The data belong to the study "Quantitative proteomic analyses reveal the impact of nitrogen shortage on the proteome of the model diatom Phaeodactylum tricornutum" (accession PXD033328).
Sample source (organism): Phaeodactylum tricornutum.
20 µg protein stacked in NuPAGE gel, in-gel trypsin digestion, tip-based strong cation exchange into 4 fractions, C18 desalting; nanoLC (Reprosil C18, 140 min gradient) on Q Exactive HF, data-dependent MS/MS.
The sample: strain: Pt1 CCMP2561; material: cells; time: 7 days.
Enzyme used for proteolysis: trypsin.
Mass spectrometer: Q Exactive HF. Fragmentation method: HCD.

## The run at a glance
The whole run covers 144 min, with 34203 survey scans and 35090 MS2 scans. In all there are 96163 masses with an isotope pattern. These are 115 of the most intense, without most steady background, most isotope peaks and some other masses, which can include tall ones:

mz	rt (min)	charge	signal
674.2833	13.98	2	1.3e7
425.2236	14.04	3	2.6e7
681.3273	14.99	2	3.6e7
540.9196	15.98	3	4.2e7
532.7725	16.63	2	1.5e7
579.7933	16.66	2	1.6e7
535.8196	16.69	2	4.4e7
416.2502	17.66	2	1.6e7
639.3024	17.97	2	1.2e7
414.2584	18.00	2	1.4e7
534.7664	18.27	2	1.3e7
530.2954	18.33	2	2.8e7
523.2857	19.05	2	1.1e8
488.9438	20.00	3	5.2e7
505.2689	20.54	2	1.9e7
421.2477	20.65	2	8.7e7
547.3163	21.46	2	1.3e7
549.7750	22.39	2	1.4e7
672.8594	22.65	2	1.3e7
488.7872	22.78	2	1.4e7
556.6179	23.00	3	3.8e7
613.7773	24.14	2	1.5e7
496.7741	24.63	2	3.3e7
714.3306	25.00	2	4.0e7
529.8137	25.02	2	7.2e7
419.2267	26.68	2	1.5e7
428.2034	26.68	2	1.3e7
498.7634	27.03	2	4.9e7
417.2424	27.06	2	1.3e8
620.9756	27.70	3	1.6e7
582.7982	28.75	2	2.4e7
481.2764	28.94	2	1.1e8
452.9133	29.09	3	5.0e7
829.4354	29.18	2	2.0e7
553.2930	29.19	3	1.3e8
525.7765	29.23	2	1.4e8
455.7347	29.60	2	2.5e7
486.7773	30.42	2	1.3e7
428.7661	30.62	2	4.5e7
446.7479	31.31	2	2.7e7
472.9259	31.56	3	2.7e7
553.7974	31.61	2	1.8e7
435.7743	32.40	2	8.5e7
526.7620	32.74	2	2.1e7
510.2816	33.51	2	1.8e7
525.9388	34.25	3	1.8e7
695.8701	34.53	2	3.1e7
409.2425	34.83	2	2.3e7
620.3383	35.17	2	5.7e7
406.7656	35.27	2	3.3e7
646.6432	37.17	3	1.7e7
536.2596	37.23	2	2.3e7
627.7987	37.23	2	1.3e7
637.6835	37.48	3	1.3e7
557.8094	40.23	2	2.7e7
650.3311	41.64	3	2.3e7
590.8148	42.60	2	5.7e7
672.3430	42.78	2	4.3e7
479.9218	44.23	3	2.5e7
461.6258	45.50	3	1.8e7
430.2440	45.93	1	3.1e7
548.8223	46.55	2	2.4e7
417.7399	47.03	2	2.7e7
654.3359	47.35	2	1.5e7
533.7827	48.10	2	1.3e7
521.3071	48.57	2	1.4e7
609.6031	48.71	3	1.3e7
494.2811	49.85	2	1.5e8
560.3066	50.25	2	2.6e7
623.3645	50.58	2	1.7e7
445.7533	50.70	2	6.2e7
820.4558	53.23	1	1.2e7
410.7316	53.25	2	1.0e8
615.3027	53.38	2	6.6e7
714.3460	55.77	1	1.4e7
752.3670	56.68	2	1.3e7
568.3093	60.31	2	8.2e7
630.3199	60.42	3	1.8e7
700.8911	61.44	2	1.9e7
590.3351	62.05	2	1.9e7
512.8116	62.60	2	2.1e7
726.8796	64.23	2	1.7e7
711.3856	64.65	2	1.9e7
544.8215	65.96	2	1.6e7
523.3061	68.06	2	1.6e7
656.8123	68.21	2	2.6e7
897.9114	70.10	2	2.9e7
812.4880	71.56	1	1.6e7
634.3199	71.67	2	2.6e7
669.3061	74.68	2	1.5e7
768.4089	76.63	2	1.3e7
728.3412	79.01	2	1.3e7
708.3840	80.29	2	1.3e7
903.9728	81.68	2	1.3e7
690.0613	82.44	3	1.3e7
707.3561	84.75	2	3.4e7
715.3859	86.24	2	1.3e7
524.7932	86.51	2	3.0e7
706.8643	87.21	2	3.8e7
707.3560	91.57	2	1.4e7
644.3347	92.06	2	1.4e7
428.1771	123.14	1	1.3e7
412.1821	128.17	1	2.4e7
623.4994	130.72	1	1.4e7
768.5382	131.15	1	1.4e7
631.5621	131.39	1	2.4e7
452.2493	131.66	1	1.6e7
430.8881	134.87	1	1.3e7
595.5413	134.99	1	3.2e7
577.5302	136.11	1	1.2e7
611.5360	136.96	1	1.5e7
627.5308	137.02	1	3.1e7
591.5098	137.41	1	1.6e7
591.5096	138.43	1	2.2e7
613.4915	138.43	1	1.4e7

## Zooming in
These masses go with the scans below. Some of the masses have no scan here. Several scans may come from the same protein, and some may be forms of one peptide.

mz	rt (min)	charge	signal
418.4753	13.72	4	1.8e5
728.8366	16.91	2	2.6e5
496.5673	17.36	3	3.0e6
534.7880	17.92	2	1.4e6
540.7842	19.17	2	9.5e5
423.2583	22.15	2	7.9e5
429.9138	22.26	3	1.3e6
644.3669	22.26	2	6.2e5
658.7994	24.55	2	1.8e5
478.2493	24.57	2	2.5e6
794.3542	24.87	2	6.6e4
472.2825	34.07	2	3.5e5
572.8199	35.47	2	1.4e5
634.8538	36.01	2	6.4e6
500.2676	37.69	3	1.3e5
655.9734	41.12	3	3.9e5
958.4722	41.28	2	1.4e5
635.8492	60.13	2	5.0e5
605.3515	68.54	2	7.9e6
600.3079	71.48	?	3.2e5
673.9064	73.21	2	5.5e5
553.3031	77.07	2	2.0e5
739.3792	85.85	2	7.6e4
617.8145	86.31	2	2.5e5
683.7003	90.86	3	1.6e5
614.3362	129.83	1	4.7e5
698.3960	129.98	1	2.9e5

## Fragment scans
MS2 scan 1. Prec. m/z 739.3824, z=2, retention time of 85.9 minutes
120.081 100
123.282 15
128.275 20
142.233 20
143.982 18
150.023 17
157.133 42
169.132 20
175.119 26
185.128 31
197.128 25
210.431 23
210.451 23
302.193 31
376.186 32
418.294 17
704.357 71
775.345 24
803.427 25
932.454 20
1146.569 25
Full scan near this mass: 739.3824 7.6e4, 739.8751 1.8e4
Fragment matches: {"immonium F": 120.081, "a2": 157.133, "y1": 175.119, "b2": 185.128, "int IFD": 376.186, "y6": 704.357, "y7": 803.427, "y8": 932.454, "y10": 1146.569}
Best candidate: AIFDVEVLEASER
Match confidence: secure
Protein: peptidylprolyl isomerase (PHATRDRAFT_bd1648, B7S404)

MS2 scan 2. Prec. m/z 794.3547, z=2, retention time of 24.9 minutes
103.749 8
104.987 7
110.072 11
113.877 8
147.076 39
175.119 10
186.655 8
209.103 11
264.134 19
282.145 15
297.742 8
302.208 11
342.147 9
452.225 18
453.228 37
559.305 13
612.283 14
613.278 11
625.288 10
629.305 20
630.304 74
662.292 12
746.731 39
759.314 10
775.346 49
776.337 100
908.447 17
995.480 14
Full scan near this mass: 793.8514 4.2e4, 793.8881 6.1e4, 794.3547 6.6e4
Fragment matches: {"y1": 175.119, "y5": 625.288, "y8": 908.447, "y9": 995.480}
Best candidate: LSM[Oxidation]EDSPSVDYTAR at M+1
Match confidence: probable
Protein: Proteasome subunit alpha type (PHATRDRAFT_19004, B7FU90)

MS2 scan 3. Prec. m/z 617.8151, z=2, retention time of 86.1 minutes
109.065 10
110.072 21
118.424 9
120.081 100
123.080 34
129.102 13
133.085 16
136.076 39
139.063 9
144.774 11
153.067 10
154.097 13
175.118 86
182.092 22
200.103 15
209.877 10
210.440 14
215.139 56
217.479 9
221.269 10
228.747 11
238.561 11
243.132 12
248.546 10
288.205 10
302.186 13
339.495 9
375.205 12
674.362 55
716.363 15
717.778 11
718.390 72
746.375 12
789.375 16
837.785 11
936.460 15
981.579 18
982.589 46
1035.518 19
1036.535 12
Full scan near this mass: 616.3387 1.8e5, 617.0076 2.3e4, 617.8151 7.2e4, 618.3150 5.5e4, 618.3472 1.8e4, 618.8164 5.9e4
Fragment matches: {"immonium F": 120.081, "y1": 175.118, "b2-18": 182.092, "b2": 200.103, "y3": 375.205, "y5": 674.362, "y6": 789.375, "y7": 936.460, "y8": 1035.518}
Best candidate: QAVFDWLAER
Match confidence: secure
Protein: peptidylprolyl isomerase (PHATRDRAFT_bd1648, B7S404)

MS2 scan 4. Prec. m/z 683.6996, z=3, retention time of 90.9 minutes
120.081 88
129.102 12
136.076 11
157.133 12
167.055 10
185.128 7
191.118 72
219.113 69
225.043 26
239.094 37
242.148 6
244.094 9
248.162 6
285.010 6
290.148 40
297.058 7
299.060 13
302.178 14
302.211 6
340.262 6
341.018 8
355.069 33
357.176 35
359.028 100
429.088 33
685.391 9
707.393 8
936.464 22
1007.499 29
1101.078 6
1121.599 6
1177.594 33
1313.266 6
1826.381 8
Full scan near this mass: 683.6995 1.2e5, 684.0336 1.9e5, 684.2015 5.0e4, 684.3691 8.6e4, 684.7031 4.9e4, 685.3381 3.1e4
Fragment matches: {"immonium F": 120.081, "y1-18": 129.102, "int AI-28": 157.133, "int AI": 185.128, "a2": 191.118, "b2": 219.113, "int LQ": 242.148, "int QD": 244.094, "b3": 290.148, "int LQD": 357.176, "y6": 707.393, "y9": 936.464, "y10": 1007.499, "y12": 1177.594}
Best candidate: AFAILQDIGLAGGDETTTKK
Match confidence: probable
Protein: peptidylprolyl isomerase (PHATRDRAFT_bd1648, B7S404)

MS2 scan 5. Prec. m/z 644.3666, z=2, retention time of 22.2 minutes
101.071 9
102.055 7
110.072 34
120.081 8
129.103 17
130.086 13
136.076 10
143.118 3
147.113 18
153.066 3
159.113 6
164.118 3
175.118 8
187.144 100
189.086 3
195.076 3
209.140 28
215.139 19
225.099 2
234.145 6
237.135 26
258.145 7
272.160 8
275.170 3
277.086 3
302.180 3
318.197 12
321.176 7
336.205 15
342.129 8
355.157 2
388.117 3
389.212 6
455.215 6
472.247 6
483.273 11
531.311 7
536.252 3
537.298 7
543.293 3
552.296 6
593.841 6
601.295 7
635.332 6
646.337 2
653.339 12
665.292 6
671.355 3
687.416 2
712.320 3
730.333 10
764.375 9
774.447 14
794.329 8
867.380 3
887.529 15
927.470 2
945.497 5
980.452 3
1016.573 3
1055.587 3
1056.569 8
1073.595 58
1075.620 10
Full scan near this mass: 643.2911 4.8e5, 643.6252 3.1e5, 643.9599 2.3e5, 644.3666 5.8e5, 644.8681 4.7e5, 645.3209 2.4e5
Fragment matches: {"immonium E": 102.055, "y1-18": 129.103, "y1-17": 130.086, "y1": 147.113, "a2": 187.144, "b2": 215.139, "y2": 234.145, "b3": 272.160, "y3": 321.176, "y5": 531.311, "y10^2": 537.298, "y11^2": 593.841, "y6": 687.416, "y7": 774.447, "y8": 887.529, "y9": 1016.573, "y10-18": 1055.587, "y10-17": 1056.569, "y10": 1073.595}
Best candidate: TLGEISRPISSK
Match confidence: secure
Protein: Mitochondria-targeted chaperonin (CPN60_1, B7FQ72)

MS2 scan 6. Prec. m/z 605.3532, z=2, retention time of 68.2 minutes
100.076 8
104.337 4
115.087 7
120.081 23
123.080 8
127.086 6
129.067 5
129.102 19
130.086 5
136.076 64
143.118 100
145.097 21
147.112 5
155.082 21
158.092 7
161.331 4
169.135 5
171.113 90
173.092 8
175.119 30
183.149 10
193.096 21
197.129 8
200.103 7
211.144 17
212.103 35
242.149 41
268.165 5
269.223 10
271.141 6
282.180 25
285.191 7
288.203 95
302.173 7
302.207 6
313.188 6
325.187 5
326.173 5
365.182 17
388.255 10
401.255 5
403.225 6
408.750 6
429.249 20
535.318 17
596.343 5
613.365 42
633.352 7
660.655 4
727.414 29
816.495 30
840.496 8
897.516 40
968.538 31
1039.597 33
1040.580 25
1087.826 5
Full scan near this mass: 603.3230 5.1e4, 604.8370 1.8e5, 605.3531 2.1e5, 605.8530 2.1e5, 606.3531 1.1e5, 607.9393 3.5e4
Fragment matches: {"int AG": 129.067, "a2": 143.118, "y1-17": 158.092, "b2": 171.113, "y1": 175.119, "int PL-28": 183.149, "int AAG": 200.103, "int PL": 211.144, "int NP": 212.103, "b3": 242.149, "a4": 285.191, "y2": 288.203, "b4": 313.188, "int LNP": 325.187, "int PLD": 326.173, "y3": 403.225, "prec-18^2": 596.343, "y5": 613.365, "y6": 727.414, "y7": 840.496, "y8": 897.516, "y10": 1039.597}
Best candidate: AVAAGLNPLDLR
Match confidence: secure
Protein: Mitochondria-targeted chaperonin (CPN60_1, B7FQ72)

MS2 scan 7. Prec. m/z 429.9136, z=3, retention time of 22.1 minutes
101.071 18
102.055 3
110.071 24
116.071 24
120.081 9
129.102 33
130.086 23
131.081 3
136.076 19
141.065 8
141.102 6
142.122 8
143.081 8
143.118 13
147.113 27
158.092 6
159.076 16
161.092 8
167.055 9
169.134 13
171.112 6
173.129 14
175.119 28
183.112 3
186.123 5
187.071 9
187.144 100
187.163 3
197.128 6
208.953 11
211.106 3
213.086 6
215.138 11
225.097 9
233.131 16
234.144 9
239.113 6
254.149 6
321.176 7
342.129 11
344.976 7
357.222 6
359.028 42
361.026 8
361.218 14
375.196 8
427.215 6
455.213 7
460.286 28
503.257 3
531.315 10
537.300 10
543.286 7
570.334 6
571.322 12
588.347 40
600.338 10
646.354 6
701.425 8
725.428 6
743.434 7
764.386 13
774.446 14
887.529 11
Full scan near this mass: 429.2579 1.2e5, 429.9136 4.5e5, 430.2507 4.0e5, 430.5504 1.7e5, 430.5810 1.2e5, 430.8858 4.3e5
The same neutral mass as scan 5, in a different charge state and at about the same time. The peaks in common include that scan's b2, y1, y2, y3, y5, y7, y8 and y10^2.
Fragment matches: {"immonium E": 102.055, "y1-18": 129.102, "y1-17": 130.086, "y1": 147.113, "y3^2": 161.092, "a2": 187.144, "b2-18": 197.128, "b2": 215.138, "y2": 234.144, "b3-18": 254.149, "y3": 321.176, "int ISR": 357.222, "y5": 531.315, "y10^2": 537.300, "y7": 774.446, "y8": 887.529}
Best candidate: TLGEISRPISSK
Match confidence: secure
Protein: Mitochondria-targeted chaperonin (CPN60_1, B7FQ72)

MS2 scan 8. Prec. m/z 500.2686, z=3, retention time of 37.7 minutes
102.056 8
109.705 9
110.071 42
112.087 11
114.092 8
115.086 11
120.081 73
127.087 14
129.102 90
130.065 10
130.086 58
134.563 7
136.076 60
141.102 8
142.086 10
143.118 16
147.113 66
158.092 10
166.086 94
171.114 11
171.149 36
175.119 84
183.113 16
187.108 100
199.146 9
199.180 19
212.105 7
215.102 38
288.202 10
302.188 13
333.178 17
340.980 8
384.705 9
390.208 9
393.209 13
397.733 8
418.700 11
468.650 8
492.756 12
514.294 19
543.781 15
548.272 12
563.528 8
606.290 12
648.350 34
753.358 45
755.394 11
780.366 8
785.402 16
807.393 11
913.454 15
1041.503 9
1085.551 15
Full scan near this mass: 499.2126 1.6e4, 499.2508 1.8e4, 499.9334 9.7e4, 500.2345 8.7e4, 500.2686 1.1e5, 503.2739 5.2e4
Fragment matches: {"immonium H": 110.071, "immonium R-17": 112.087, "y1-17": 158.092, "y1": 175.119, "a2": 187.108, "b2": 215.102, "y2": 288.202, "y6^2": 393.209, "y9^2": 492.756, "y5": 648.350, "y6": 785.402, "y10": 1085.551}
Best candidate: DVVVTAGAHC[Carbamidomethyl]SLIR at M+1
Match confidence: secure
Protein: Regulator of chromosome condensation (PHATRDRAFT_50520, B7GED0)

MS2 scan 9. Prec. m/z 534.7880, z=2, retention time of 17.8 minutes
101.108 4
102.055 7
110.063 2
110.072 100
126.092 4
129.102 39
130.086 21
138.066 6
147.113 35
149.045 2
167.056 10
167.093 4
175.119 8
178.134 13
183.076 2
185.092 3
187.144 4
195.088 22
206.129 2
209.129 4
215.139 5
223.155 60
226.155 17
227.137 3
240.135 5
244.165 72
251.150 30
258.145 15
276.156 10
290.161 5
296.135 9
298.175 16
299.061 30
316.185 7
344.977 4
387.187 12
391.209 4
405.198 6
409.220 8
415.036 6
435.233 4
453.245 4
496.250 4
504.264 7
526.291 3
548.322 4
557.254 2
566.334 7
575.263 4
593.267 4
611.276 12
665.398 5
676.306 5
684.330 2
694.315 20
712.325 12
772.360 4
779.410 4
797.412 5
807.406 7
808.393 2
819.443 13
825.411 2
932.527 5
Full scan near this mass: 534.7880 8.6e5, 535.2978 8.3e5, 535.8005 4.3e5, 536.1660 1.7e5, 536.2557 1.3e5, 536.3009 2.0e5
Fragment matches: {"immonium K": 101.108, "immonium H": 110.072, "y1-18": 129.102, "y1-17": 130.086, "y1": 147.113, "a2": 167.093, "int TI-28": 187.144, "b2": 195.088, "int TI": 215.139, "y2-18": 226.155, "y2-17": 227.137, "y2": 244.165, "b3": 296.135, "b4-18": 391.209, "b4": 409.220, "b5": 496.250, "b6-18": 593.267, "b6": 611.276, "a7": 684.330, "b7-18": 694.315, "b7": 712.325, "a8": 797.412, "b8-18": 807.406, "b8": 825.411}
Best candidate: HGTISDTIPK
Match confidence: secure
Protein: MSP domain-containing protein (PHATRDRAFT_48918, B7G8V3)
Looks chimeric with: HITTLVEEK [z=2] - b2 251.150, y2 276.156, y3 405.198, b4 453.245, y4 504.264, b6 665.398, y7 819.443, y8 932.527

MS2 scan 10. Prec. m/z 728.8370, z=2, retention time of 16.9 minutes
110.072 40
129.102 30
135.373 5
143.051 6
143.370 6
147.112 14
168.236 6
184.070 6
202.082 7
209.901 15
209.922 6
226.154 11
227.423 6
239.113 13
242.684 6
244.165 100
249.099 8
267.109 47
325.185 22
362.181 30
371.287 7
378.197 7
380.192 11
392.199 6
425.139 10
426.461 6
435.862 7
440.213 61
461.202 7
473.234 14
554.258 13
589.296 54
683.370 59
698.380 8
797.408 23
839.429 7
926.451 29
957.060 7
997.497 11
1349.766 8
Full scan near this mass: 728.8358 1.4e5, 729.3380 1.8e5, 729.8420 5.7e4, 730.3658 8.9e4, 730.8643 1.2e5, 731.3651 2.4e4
Fragment matches: {"y1-18": 129.102, "y1": 147.112, "b3-18": 184.070, "b3": 202.082, "y2-18": 226.154, "y2": 244.165, "int NPL": 325.185, "int PLND": 440.213, "y4": 473.234, "y6": 683.370, "y7": 797.408, "y8": 926.451, "y9": 997.497}
Best candidate: GSGGSNAENPLNDPK
Match confidence: secure
Protein: NAD(P)-binding domain-containing protein (PHATRDRAFT_42659, B7FP35)

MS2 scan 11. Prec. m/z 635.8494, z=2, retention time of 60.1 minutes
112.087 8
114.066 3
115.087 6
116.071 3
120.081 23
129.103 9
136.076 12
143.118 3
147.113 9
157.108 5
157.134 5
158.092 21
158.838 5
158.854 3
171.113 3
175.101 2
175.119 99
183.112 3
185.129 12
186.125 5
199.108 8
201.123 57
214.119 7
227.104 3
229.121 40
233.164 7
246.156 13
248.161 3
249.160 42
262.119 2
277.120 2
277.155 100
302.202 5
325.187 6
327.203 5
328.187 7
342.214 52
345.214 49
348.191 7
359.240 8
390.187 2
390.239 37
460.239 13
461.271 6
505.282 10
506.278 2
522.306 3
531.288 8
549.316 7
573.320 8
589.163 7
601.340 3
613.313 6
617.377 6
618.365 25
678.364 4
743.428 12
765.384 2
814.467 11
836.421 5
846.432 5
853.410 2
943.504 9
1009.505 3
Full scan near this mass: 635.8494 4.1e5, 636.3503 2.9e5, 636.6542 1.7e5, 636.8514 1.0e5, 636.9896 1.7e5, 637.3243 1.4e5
Fragment matches: {"y1-18": 129.103, "y1": 147.113, "a2": 201.123, "b2": 229.121, "y2": 248.161, "y3-18": 327.203, "b3": 328.187, "y3": 345.214, "y4": 460.239, "y5": 573.320, "y7": 743.428, "y8": 814.467, "y9": 943.504}
Best candidate: DLVEAGIIDPTK
Match confidence: secure
Protein: Mitochondria-targeted chaperonin (CPN60_1, B7FQ72)
Looks chimeric with: VNVKEEFPEASFGEVAR [z=3] - y1 175.119, b2 214.119, y2 246.156, y5 531.288, y7 765.384, y8 836.421, b7 846.432

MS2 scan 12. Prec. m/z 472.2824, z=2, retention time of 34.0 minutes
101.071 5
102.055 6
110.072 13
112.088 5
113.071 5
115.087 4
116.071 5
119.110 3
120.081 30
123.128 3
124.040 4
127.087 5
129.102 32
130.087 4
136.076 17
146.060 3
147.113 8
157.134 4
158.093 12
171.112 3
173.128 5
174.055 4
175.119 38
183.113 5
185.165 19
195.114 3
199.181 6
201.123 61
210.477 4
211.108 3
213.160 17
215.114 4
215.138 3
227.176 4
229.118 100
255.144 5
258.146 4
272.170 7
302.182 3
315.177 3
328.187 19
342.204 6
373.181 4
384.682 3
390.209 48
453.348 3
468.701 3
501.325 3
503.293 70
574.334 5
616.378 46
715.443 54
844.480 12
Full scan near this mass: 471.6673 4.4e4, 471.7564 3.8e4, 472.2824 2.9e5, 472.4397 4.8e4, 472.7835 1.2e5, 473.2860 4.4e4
Fragment matches: {"immonium E": 102.055, "immonium R-17": 112.088, "y1-17": 158.093, "int LG": 171.112, "y1": 175.119, "int VI-28": 185.165, "int IL-28": 199.181, "a2": 201.123, "b2-18": 211.108, "int VI": 213.160, "y2-17": 215.114, "int IL": 227.176, "b2": 229.118, "y3-18": 315.177, "b3": 328.187, "int EVI": 342.204, "y4-17": 373.181, "y4": 390.209, "y5": 503.293, "y6": 616.378, "y7": 715.443, "y8": 844.480}
Best candidate: VEVILGTGR
Match confidence: secure
Protein: peptidylprolyl isomerase (PHATRDRAFT_bd1648, B7S404)

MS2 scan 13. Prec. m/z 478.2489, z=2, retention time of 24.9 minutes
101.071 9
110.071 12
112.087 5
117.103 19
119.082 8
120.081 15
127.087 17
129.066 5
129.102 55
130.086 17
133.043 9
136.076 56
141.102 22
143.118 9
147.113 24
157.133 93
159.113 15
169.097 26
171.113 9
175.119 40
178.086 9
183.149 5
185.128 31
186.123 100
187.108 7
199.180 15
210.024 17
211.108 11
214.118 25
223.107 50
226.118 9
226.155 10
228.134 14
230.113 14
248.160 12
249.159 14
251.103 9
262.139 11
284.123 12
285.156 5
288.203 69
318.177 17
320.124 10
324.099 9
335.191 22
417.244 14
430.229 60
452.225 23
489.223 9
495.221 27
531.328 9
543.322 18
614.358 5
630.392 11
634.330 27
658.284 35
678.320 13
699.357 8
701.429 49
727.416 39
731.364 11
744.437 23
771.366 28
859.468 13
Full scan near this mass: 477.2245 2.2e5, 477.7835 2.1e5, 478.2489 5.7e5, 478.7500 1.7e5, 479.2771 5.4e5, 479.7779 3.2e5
Fragment matches: {"y1-18": 129.102, "y1-17": 130.086, "immonium C(cam)": 133.043, "immonium Y": 136.076, "y1": 147.113, "a2": 157.133, "b2": 185.128, "y2": 248.160, "y3": 335.191, "y4": 495.221, "y5": 658.284, "y6": 771.366}
Best candidate: ALLYC[Carbamidomethyl]STK
Match confidence: secure
Protein: Mitochondria-targeted chaperonin (CPN60_1, B7FQ72)

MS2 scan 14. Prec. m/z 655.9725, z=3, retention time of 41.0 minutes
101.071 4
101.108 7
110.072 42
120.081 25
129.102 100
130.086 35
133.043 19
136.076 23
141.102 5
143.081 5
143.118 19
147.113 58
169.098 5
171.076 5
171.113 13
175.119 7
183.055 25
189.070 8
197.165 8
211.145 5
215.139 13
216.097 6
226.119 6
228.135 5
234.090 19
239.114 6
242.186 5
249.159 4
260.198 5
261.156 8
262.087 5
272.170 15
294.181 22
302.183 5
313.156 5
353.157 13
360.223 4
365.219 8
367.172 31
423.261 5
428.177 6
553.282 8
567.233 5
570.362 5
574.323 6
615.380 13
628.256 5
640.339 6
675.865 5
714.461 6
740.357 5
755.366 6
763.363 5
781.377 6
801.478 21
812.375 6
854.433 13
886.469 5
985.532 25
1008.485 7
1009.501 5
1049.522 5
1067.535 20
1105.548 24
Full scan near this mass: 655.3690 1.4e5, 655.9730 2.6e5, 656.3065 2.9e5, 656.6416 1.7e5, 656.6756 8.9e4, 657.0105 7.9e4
Fragment matches: {"immonium K": 101.108, "immonium H": 110.072, "immonium F": 120.081, "y1-18": 129.102, "y1-17": 130.086, "a1": 133.043, "y1": 147.113, "int GGT": 216.097, "a2": 234.090, "b2": 262.087, "y2": 294.181, "y3": 365.219, "int PGGTD": 428.177, "y11^2": 553.282, "y11": 1105.548}
Best candidate: C[Carbamidomethyl]TM[Oxidation]TLTHPGGTDEALAFK
Match confidence: probable
Protein: MSP domain-containing protein (PHATRDRAFT_48918, B7G8V3)

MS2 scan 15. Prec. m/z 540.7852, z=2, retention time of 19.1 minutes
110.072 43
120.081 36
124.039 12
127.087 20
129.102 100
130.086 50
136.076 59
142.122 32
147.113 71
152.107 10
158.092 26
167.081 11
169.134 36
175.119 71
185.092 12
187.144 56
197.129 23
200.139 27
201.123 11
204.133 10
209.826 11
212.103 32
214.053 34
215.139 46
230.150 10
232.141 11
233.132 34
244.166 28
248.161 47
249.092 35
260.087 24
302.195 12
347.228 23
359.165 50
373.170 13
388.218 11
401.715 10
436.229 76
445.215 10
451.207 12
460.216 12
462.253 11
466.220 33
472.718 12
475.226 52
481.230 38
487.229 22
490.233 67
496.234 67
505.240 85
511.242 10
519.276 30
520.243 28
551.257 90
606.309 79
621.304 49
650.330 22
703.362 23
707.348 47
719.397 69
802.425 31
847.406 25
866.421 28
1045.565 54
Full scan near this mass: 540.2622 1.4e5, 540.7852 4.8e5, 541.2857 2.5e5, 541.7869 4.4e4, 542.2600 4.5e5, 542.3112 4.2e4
Fragment matches: {"y1-18": 129.102, "y1-17": 130.086, "y1": 147.113, "a2": 187.144, "b2-18": 197.129, "b2": 215.139, "y2-18": 230.150, "y2": 248.161, "int SGD": 260.087, "y3": 347.228, "int ISGD": 373.170, "y4": 462.253, "y5": 519.276, "y6": 606.309, "y7": 719.397, "y8-64": 802.425, "y8": 866.421}
Best candidate: LTM[Oxidation]ISGDVTK
Match confidence: secure
Protein: NAD(P)-binding domain-containing protein (PHATRDRAFT_42659, B7FP35)

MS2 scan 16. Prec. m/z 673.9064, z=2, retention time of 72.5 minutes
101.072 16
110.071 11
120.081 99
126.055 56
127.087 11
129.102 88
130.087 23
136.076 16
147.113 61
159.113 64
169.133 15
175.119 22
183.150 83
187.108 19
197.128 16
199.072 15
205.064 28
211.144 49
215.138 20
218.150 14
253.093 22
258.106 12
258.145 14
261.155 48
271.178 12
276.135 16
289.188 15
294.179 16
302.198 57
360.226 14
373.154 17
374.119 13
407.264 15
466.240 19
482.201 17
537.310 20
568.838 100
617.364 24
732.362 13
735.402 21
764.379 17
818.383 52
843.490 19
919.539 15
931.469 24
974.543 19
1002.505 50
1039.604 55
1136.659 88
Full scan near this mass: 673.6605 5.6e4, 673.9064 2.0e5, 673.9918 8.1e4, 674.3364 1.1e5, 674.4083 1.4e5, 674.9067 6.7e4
Fragment matches: {"immonium Q": 101.072, "y1-18": 129.102, "y1-17": 130.087, "y1": 147.113, "a2": 183.150, "b2": 211.144, "y2": 218.150, "y3-18": 271.178, "y3": 289.188, "int PPV": 294.179, "int PPVL": 407.264, "y11^2": 568.838, "y12^2": 617.364, "y8": 843.490, "y10": 1039.604, "y11": 1136.659}
Best candidate: IPPPVLEQALAAK
Match confidence: secure
Protein: peptidylprolyl isomerase (PHATRDRAFT_bd1648, B7S404)

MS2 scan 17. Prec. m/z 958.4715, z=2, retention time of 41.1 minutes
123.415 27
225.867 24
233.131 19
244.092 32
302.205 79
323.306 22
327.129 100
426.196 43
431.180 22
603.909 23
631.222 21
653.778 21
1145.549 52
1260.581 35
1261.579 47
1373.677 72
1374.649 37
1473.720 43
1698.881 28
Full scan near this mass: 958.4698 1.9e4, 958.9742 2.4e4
Fragment matches: {"b2": 244.092, "b3-18": 327.129, "b4-18": 426.196, "y11": 1145.549, "y12": 1260.581, "y12 iso1": 1261.579, "y13": 1373.677}
Best candidate: NETVVLDGAGEQASIQER
Match confidence: uncertain
Protein: Mitochondria-targeted chaperonin (CPN60_1, B7FQ72), if the peptide is right

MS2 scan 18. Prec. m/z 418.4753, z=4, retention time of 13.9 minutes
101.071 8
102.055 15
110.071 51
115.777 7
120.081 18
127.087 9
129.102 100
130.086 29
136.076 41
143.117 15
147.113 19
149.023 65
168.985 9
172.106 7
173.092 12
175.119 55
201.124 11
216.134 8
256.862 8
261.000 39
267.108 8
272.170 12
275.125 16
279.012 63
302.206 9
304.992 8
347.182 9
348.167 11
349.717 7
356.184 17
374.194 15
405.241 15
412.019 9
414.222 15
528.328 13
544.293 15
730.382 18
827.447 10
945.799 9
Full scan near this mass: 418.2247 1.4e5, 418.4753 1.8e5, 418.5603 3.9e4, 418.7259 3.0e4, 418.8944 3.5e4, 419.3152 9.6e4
Fragment matches: {"immonium Q": 101.071, "immonium E": 102.055, "immonium H": 110.071, "y1": 175.119, "y2": 272.170, "b2": 275.125, "b3-18": 356.184, "b3": 374.194, "y7^2": 414.222, "y4": 528.328, "b5": 544.293, "y6": 730.382, "y7": 827.447}
Best candidate: HHVVAVEAPSDQKPR at M+1
Match confidence: secure
Protein: Regulator of chromosome condensation (PHATRDRAFT_50520, B7GED0)

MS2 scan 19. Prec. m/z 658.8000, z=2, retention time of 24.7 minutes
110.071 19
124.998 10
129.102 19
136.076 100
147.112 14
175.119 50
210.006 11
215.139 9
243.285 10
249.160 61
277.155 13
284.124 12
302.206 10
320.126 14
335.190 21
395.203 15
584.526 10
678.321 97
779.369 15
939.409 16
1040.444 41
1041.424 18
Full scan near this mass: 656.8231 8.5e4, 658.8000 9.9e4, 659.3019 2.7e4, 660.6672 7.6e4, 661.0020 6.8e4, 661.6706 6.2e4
Fragment matches: {"immonium Y": 136.076, "y1": 175.119, "a2": 249.160, "b2": 277.155, "int PGE": 284.124, "y3": 395.203, "y6": 678.321, "y7": 779.369, "y8": 939.409, "y9": 1040.444}
Best candidate: LYTC[Carbamidomethyl]TPGEYGR
Match confidence: secure
Protein: Tryptophan synthase beta chain-like PALP domain-containing protein (PHATRDRAFT_3183, B7GAJ9)

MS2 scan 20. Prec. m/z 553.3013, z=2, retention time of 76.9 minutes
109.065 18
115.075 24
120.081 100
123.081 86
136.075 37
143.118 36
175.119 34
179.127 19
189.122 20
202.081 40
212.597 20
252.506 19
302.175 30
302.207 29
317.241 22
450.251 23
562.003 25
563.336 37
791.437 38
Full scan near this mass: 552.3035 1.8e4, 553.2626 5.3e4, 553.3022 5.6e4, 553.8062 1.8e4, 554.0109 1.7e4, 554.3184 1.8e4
Fragment matches: {"immonium F": 120.081, "y1": 175.119, "b3": 202.081, "y4": 450.251, "y5": 563.336, "y7": 791.437}
Best candidate: SGGLEVLAGFR
Match confidence: secure
Protein: Beta-adaptin appendage C-terminal subdomain domain-containing protein (PtAP1/2beta, B7S4C6)

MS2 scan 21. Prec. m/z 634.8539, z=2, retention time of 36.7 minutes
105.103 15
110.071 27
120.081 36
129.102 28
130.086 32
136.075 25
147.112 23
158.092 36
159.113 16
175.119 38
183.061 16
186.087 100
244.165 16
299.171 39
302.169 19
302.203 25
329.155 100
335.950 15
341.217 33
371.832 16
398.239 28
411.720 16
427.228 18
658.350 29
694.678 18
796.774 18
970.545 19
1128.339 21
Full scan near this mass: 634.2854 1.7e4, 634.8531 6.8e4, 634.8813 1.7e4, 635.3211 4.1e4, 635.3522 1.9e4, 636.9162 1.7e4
Fragment matches: {"y1-18": 129.102, "y1-17": 130.086, "immonium Y": 136.075, "y1": 147.112, "a2": 158.092, "b2": 186.087, "y2": 244.165, "b3": 299.171, "y3": 341.217, "y4": 398.239, "y6": 658.350}
Best candidate: NAIIAQPYGPPK
Match confidence: secure
Protein: Mitochondria-targeted chaperonin (CPN60_1, B7FQ72)

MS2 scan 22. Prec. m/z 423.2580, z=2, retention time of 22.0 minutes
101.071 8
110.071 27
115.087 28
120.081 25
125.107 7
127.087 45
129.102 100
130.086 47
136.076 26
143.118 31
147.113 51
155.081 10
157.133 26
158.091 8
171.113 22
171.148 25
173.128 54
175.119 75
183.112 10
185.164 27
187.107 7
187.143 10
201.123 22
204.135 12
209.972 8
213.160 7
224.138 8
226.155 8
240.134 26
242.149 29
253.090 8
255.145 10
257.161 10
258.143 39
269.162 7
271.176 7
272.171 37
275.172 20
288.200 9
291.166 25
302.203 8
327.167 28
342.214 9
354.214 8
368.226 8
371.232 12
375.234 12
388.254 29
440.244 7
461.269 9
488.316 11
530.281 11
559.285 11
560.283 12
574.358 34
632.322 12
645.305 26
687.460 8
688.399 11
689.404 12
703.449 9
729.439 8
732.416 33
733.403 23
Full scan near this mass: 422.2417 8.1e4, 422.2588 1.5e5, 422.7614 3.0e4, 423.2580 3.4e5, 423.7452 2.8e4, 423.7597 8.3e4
Fragment matches: {"immonium Q": 101.071, "y1-18": 129.102, "y1-17": 130.086, "y1": 147.113, "a2": 173.128, "b2-18": 183.112, "b2": 201.123, "y2-18": 257.161, "y2-17": 258.143, "y2": 275.172, "y3-17": 371.232, "y3": 388.254, "b5-18": 440.244, "y5": 574.358, "y7": 732.416}
Best candidate: ISASVLQK
Match confidence: secure
Protein: Beta-adaptin appendage C-terminal subdomain domain-containing protein (PtAP1/2beta, B7S4C6)

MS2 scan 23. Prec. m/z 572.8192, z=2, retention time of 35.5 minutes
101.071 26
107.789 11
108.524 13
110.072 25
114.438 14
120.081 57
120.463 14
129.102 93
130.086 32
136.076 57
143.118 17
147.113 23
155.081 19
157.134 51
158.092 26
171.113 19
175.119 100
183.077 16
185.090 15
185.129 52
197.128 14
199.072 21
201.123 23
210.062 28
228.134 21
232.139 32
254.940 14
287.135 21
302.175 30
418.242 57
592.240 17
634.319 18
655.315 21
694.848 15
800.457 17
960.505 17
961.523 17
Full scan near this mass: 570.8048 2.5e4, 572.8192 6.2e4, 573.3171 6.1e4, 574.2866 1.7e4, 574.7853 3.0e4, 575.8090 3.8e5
Fragment matches: {"a2": 157.134, "y1-17": 158.092, "y1": 175.119, "b2": 185.129, "int IGG": 228.134, "y4": 418.242, "y6": 634.319, "y10": 960.505}
Best candidate: AIGGLVTDGSVR
Match confidence: uncertain
Protein: Demethylmenaquinone methyltransferase (PTTT1_LOCUS46377, A0A8J9T519), if the peptide is right

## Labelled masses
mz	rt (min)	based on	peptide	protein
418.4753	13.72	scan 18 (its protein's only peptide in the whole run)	HHVVAVEAPSDQKPR at M+1	Regulator of chromosome condensation (B7GED0) (rests on one peptide)
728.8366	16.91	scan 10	GSGGSNAENPLNDPK	NAD(P)-binding domain-containing protein (B7FP35)
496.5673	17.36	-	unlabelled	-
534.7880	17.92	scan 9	HGTISDTIPK	MSP domain-containing protein (B7G8V3)
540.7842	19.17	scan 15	LTM[Oxidation]ISGDVTK	NAD(P)-binding domain-containing protein (B7FP35)
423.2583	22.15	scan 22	ISASVLQK	PtAP1/2beta
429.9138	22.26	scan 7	TLGEISRPISSK	Mitochondria-targeted chaperonin (B7FQ72)
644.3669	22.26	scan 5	TLGEISRPISSK	Mitochondria-targeted chaperonin (B7FQ72)
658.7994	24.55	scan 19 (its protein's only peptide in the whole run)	LYTC[Carbamidomethyl]TPGEYGR	Tryptophan synthase beta chain-like PALP domain-containing protein (B7GAJ9) (rests on one peptide)
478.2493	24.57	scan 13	ALLYC[Carbamidomethyl]STK	Mitochondria-targeted chaperonin (B7FQ72)
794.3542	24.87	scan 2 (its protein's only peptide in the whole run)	LSM[Oxidation]EDSPSVDYTAR at M+1	Proteasome subunit alpha type (B7FU90) (rests on one peptide)
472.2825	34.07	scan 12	VEVILGTGR	peptidylprolyl isomerase (B7S404)
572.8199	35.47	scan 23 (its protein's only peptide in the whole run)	AIGGLVTDGSVR (uncertain)	Demethylmenaquinone methyltransferase (A0A8J9T519), if the peptide is right (rests on one peptide)
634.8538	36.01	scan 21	NAIIAQPYGPPK	Mitochondria-targeted chaperonin (B7FQ72)
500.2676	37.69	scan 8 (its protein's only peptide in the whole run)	DVVVTAGAHC[Carbamidomethyl]SLIR at M+1	Regulator of chromosome condensation (B7GED0) (rests on one peptide)
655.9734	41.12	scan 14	C[Carbamidomethyl]TM[Oxidation]TLTHPGGTDEALAFK	MSP domain-containing protein (B7G8V3)
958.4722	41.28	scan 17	NETVVLDGAGEQASIQER (uncertain)	Mitochondria-targeted chaperonin (B7FQ72), if the peptide is right
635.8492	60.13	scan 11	DLVEAGIIDPTK	Mitochondria-targeted chaperonin (B7FQ72)
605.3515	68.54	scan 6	AVAAGLNPLDLR	Mitochondria-targeted chaperonin (B7FQ72)
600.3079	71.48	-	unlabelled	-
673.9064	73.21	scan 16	IPPPVLEQALAAK	peptidylprolyl isomerase (B7S404)
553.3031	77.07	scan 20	SGGLEVLAGFR	PtAP1/2beta
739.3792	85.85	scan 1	AIFDVEVLEASER	peptidylprolyl isomerase (B7S404)
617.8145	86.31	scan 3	QAVFDWLAER	peptidylprolyl isomerase (B7S404)
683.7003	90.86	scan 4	AFAILQDIGLAGGDETTTKK	peptidylprolyl isomerase (B7S404)
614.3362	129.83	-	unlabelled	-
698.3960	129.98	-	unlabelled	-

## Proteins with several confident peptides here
- Scans 1, 3, 4, 12 and 16: 5 peptides of peptidylprolyl isomerase (PHATRDRAFT_bd1648, B7S404). These scans cover residues 97-109, 266-274, 312-324, 492-501 and 627-646 of its 646 residues.
- Scans 5, 6, 7, 11, 13 and 21: 5 peptides of Mitochondria-targeted chaperonin (CPN60_1, B7FQ72). These scans cover residues 61-72, 130-141, 154-165, 442-449 and 516-527 of its 579 residues. Scan 17 may belong here too.
- Scans 8 and 18: 2 peptides of Regulator of chromosome condensation (PHATRDRAFT_50520, B7GED0). These scans cover residues 457-471 and 510-523 of its 657 residues.
- Scans 9 and 14: 2 peptides of MSP domain-containing protein (PHATRDRAFT_48918, B7G8V3). These scans cover residues 25-42 and 241-250 of its 306 residues.
- Scans 10 and 15: 2 peptides of NAD(P)-binding domain-containing protein (PHATRDRAFT_42659, B7FP35). These scans cover residues 84-108 of its 282 residues.
- Scans 20 and 22: 2 peptides of Beta-adaptin appendage C-terminal subdomain domain-containing protein (PtAP1/2beta, B7S4C6). These scans cover residues 203-210 and 658-668 of its 890 residues.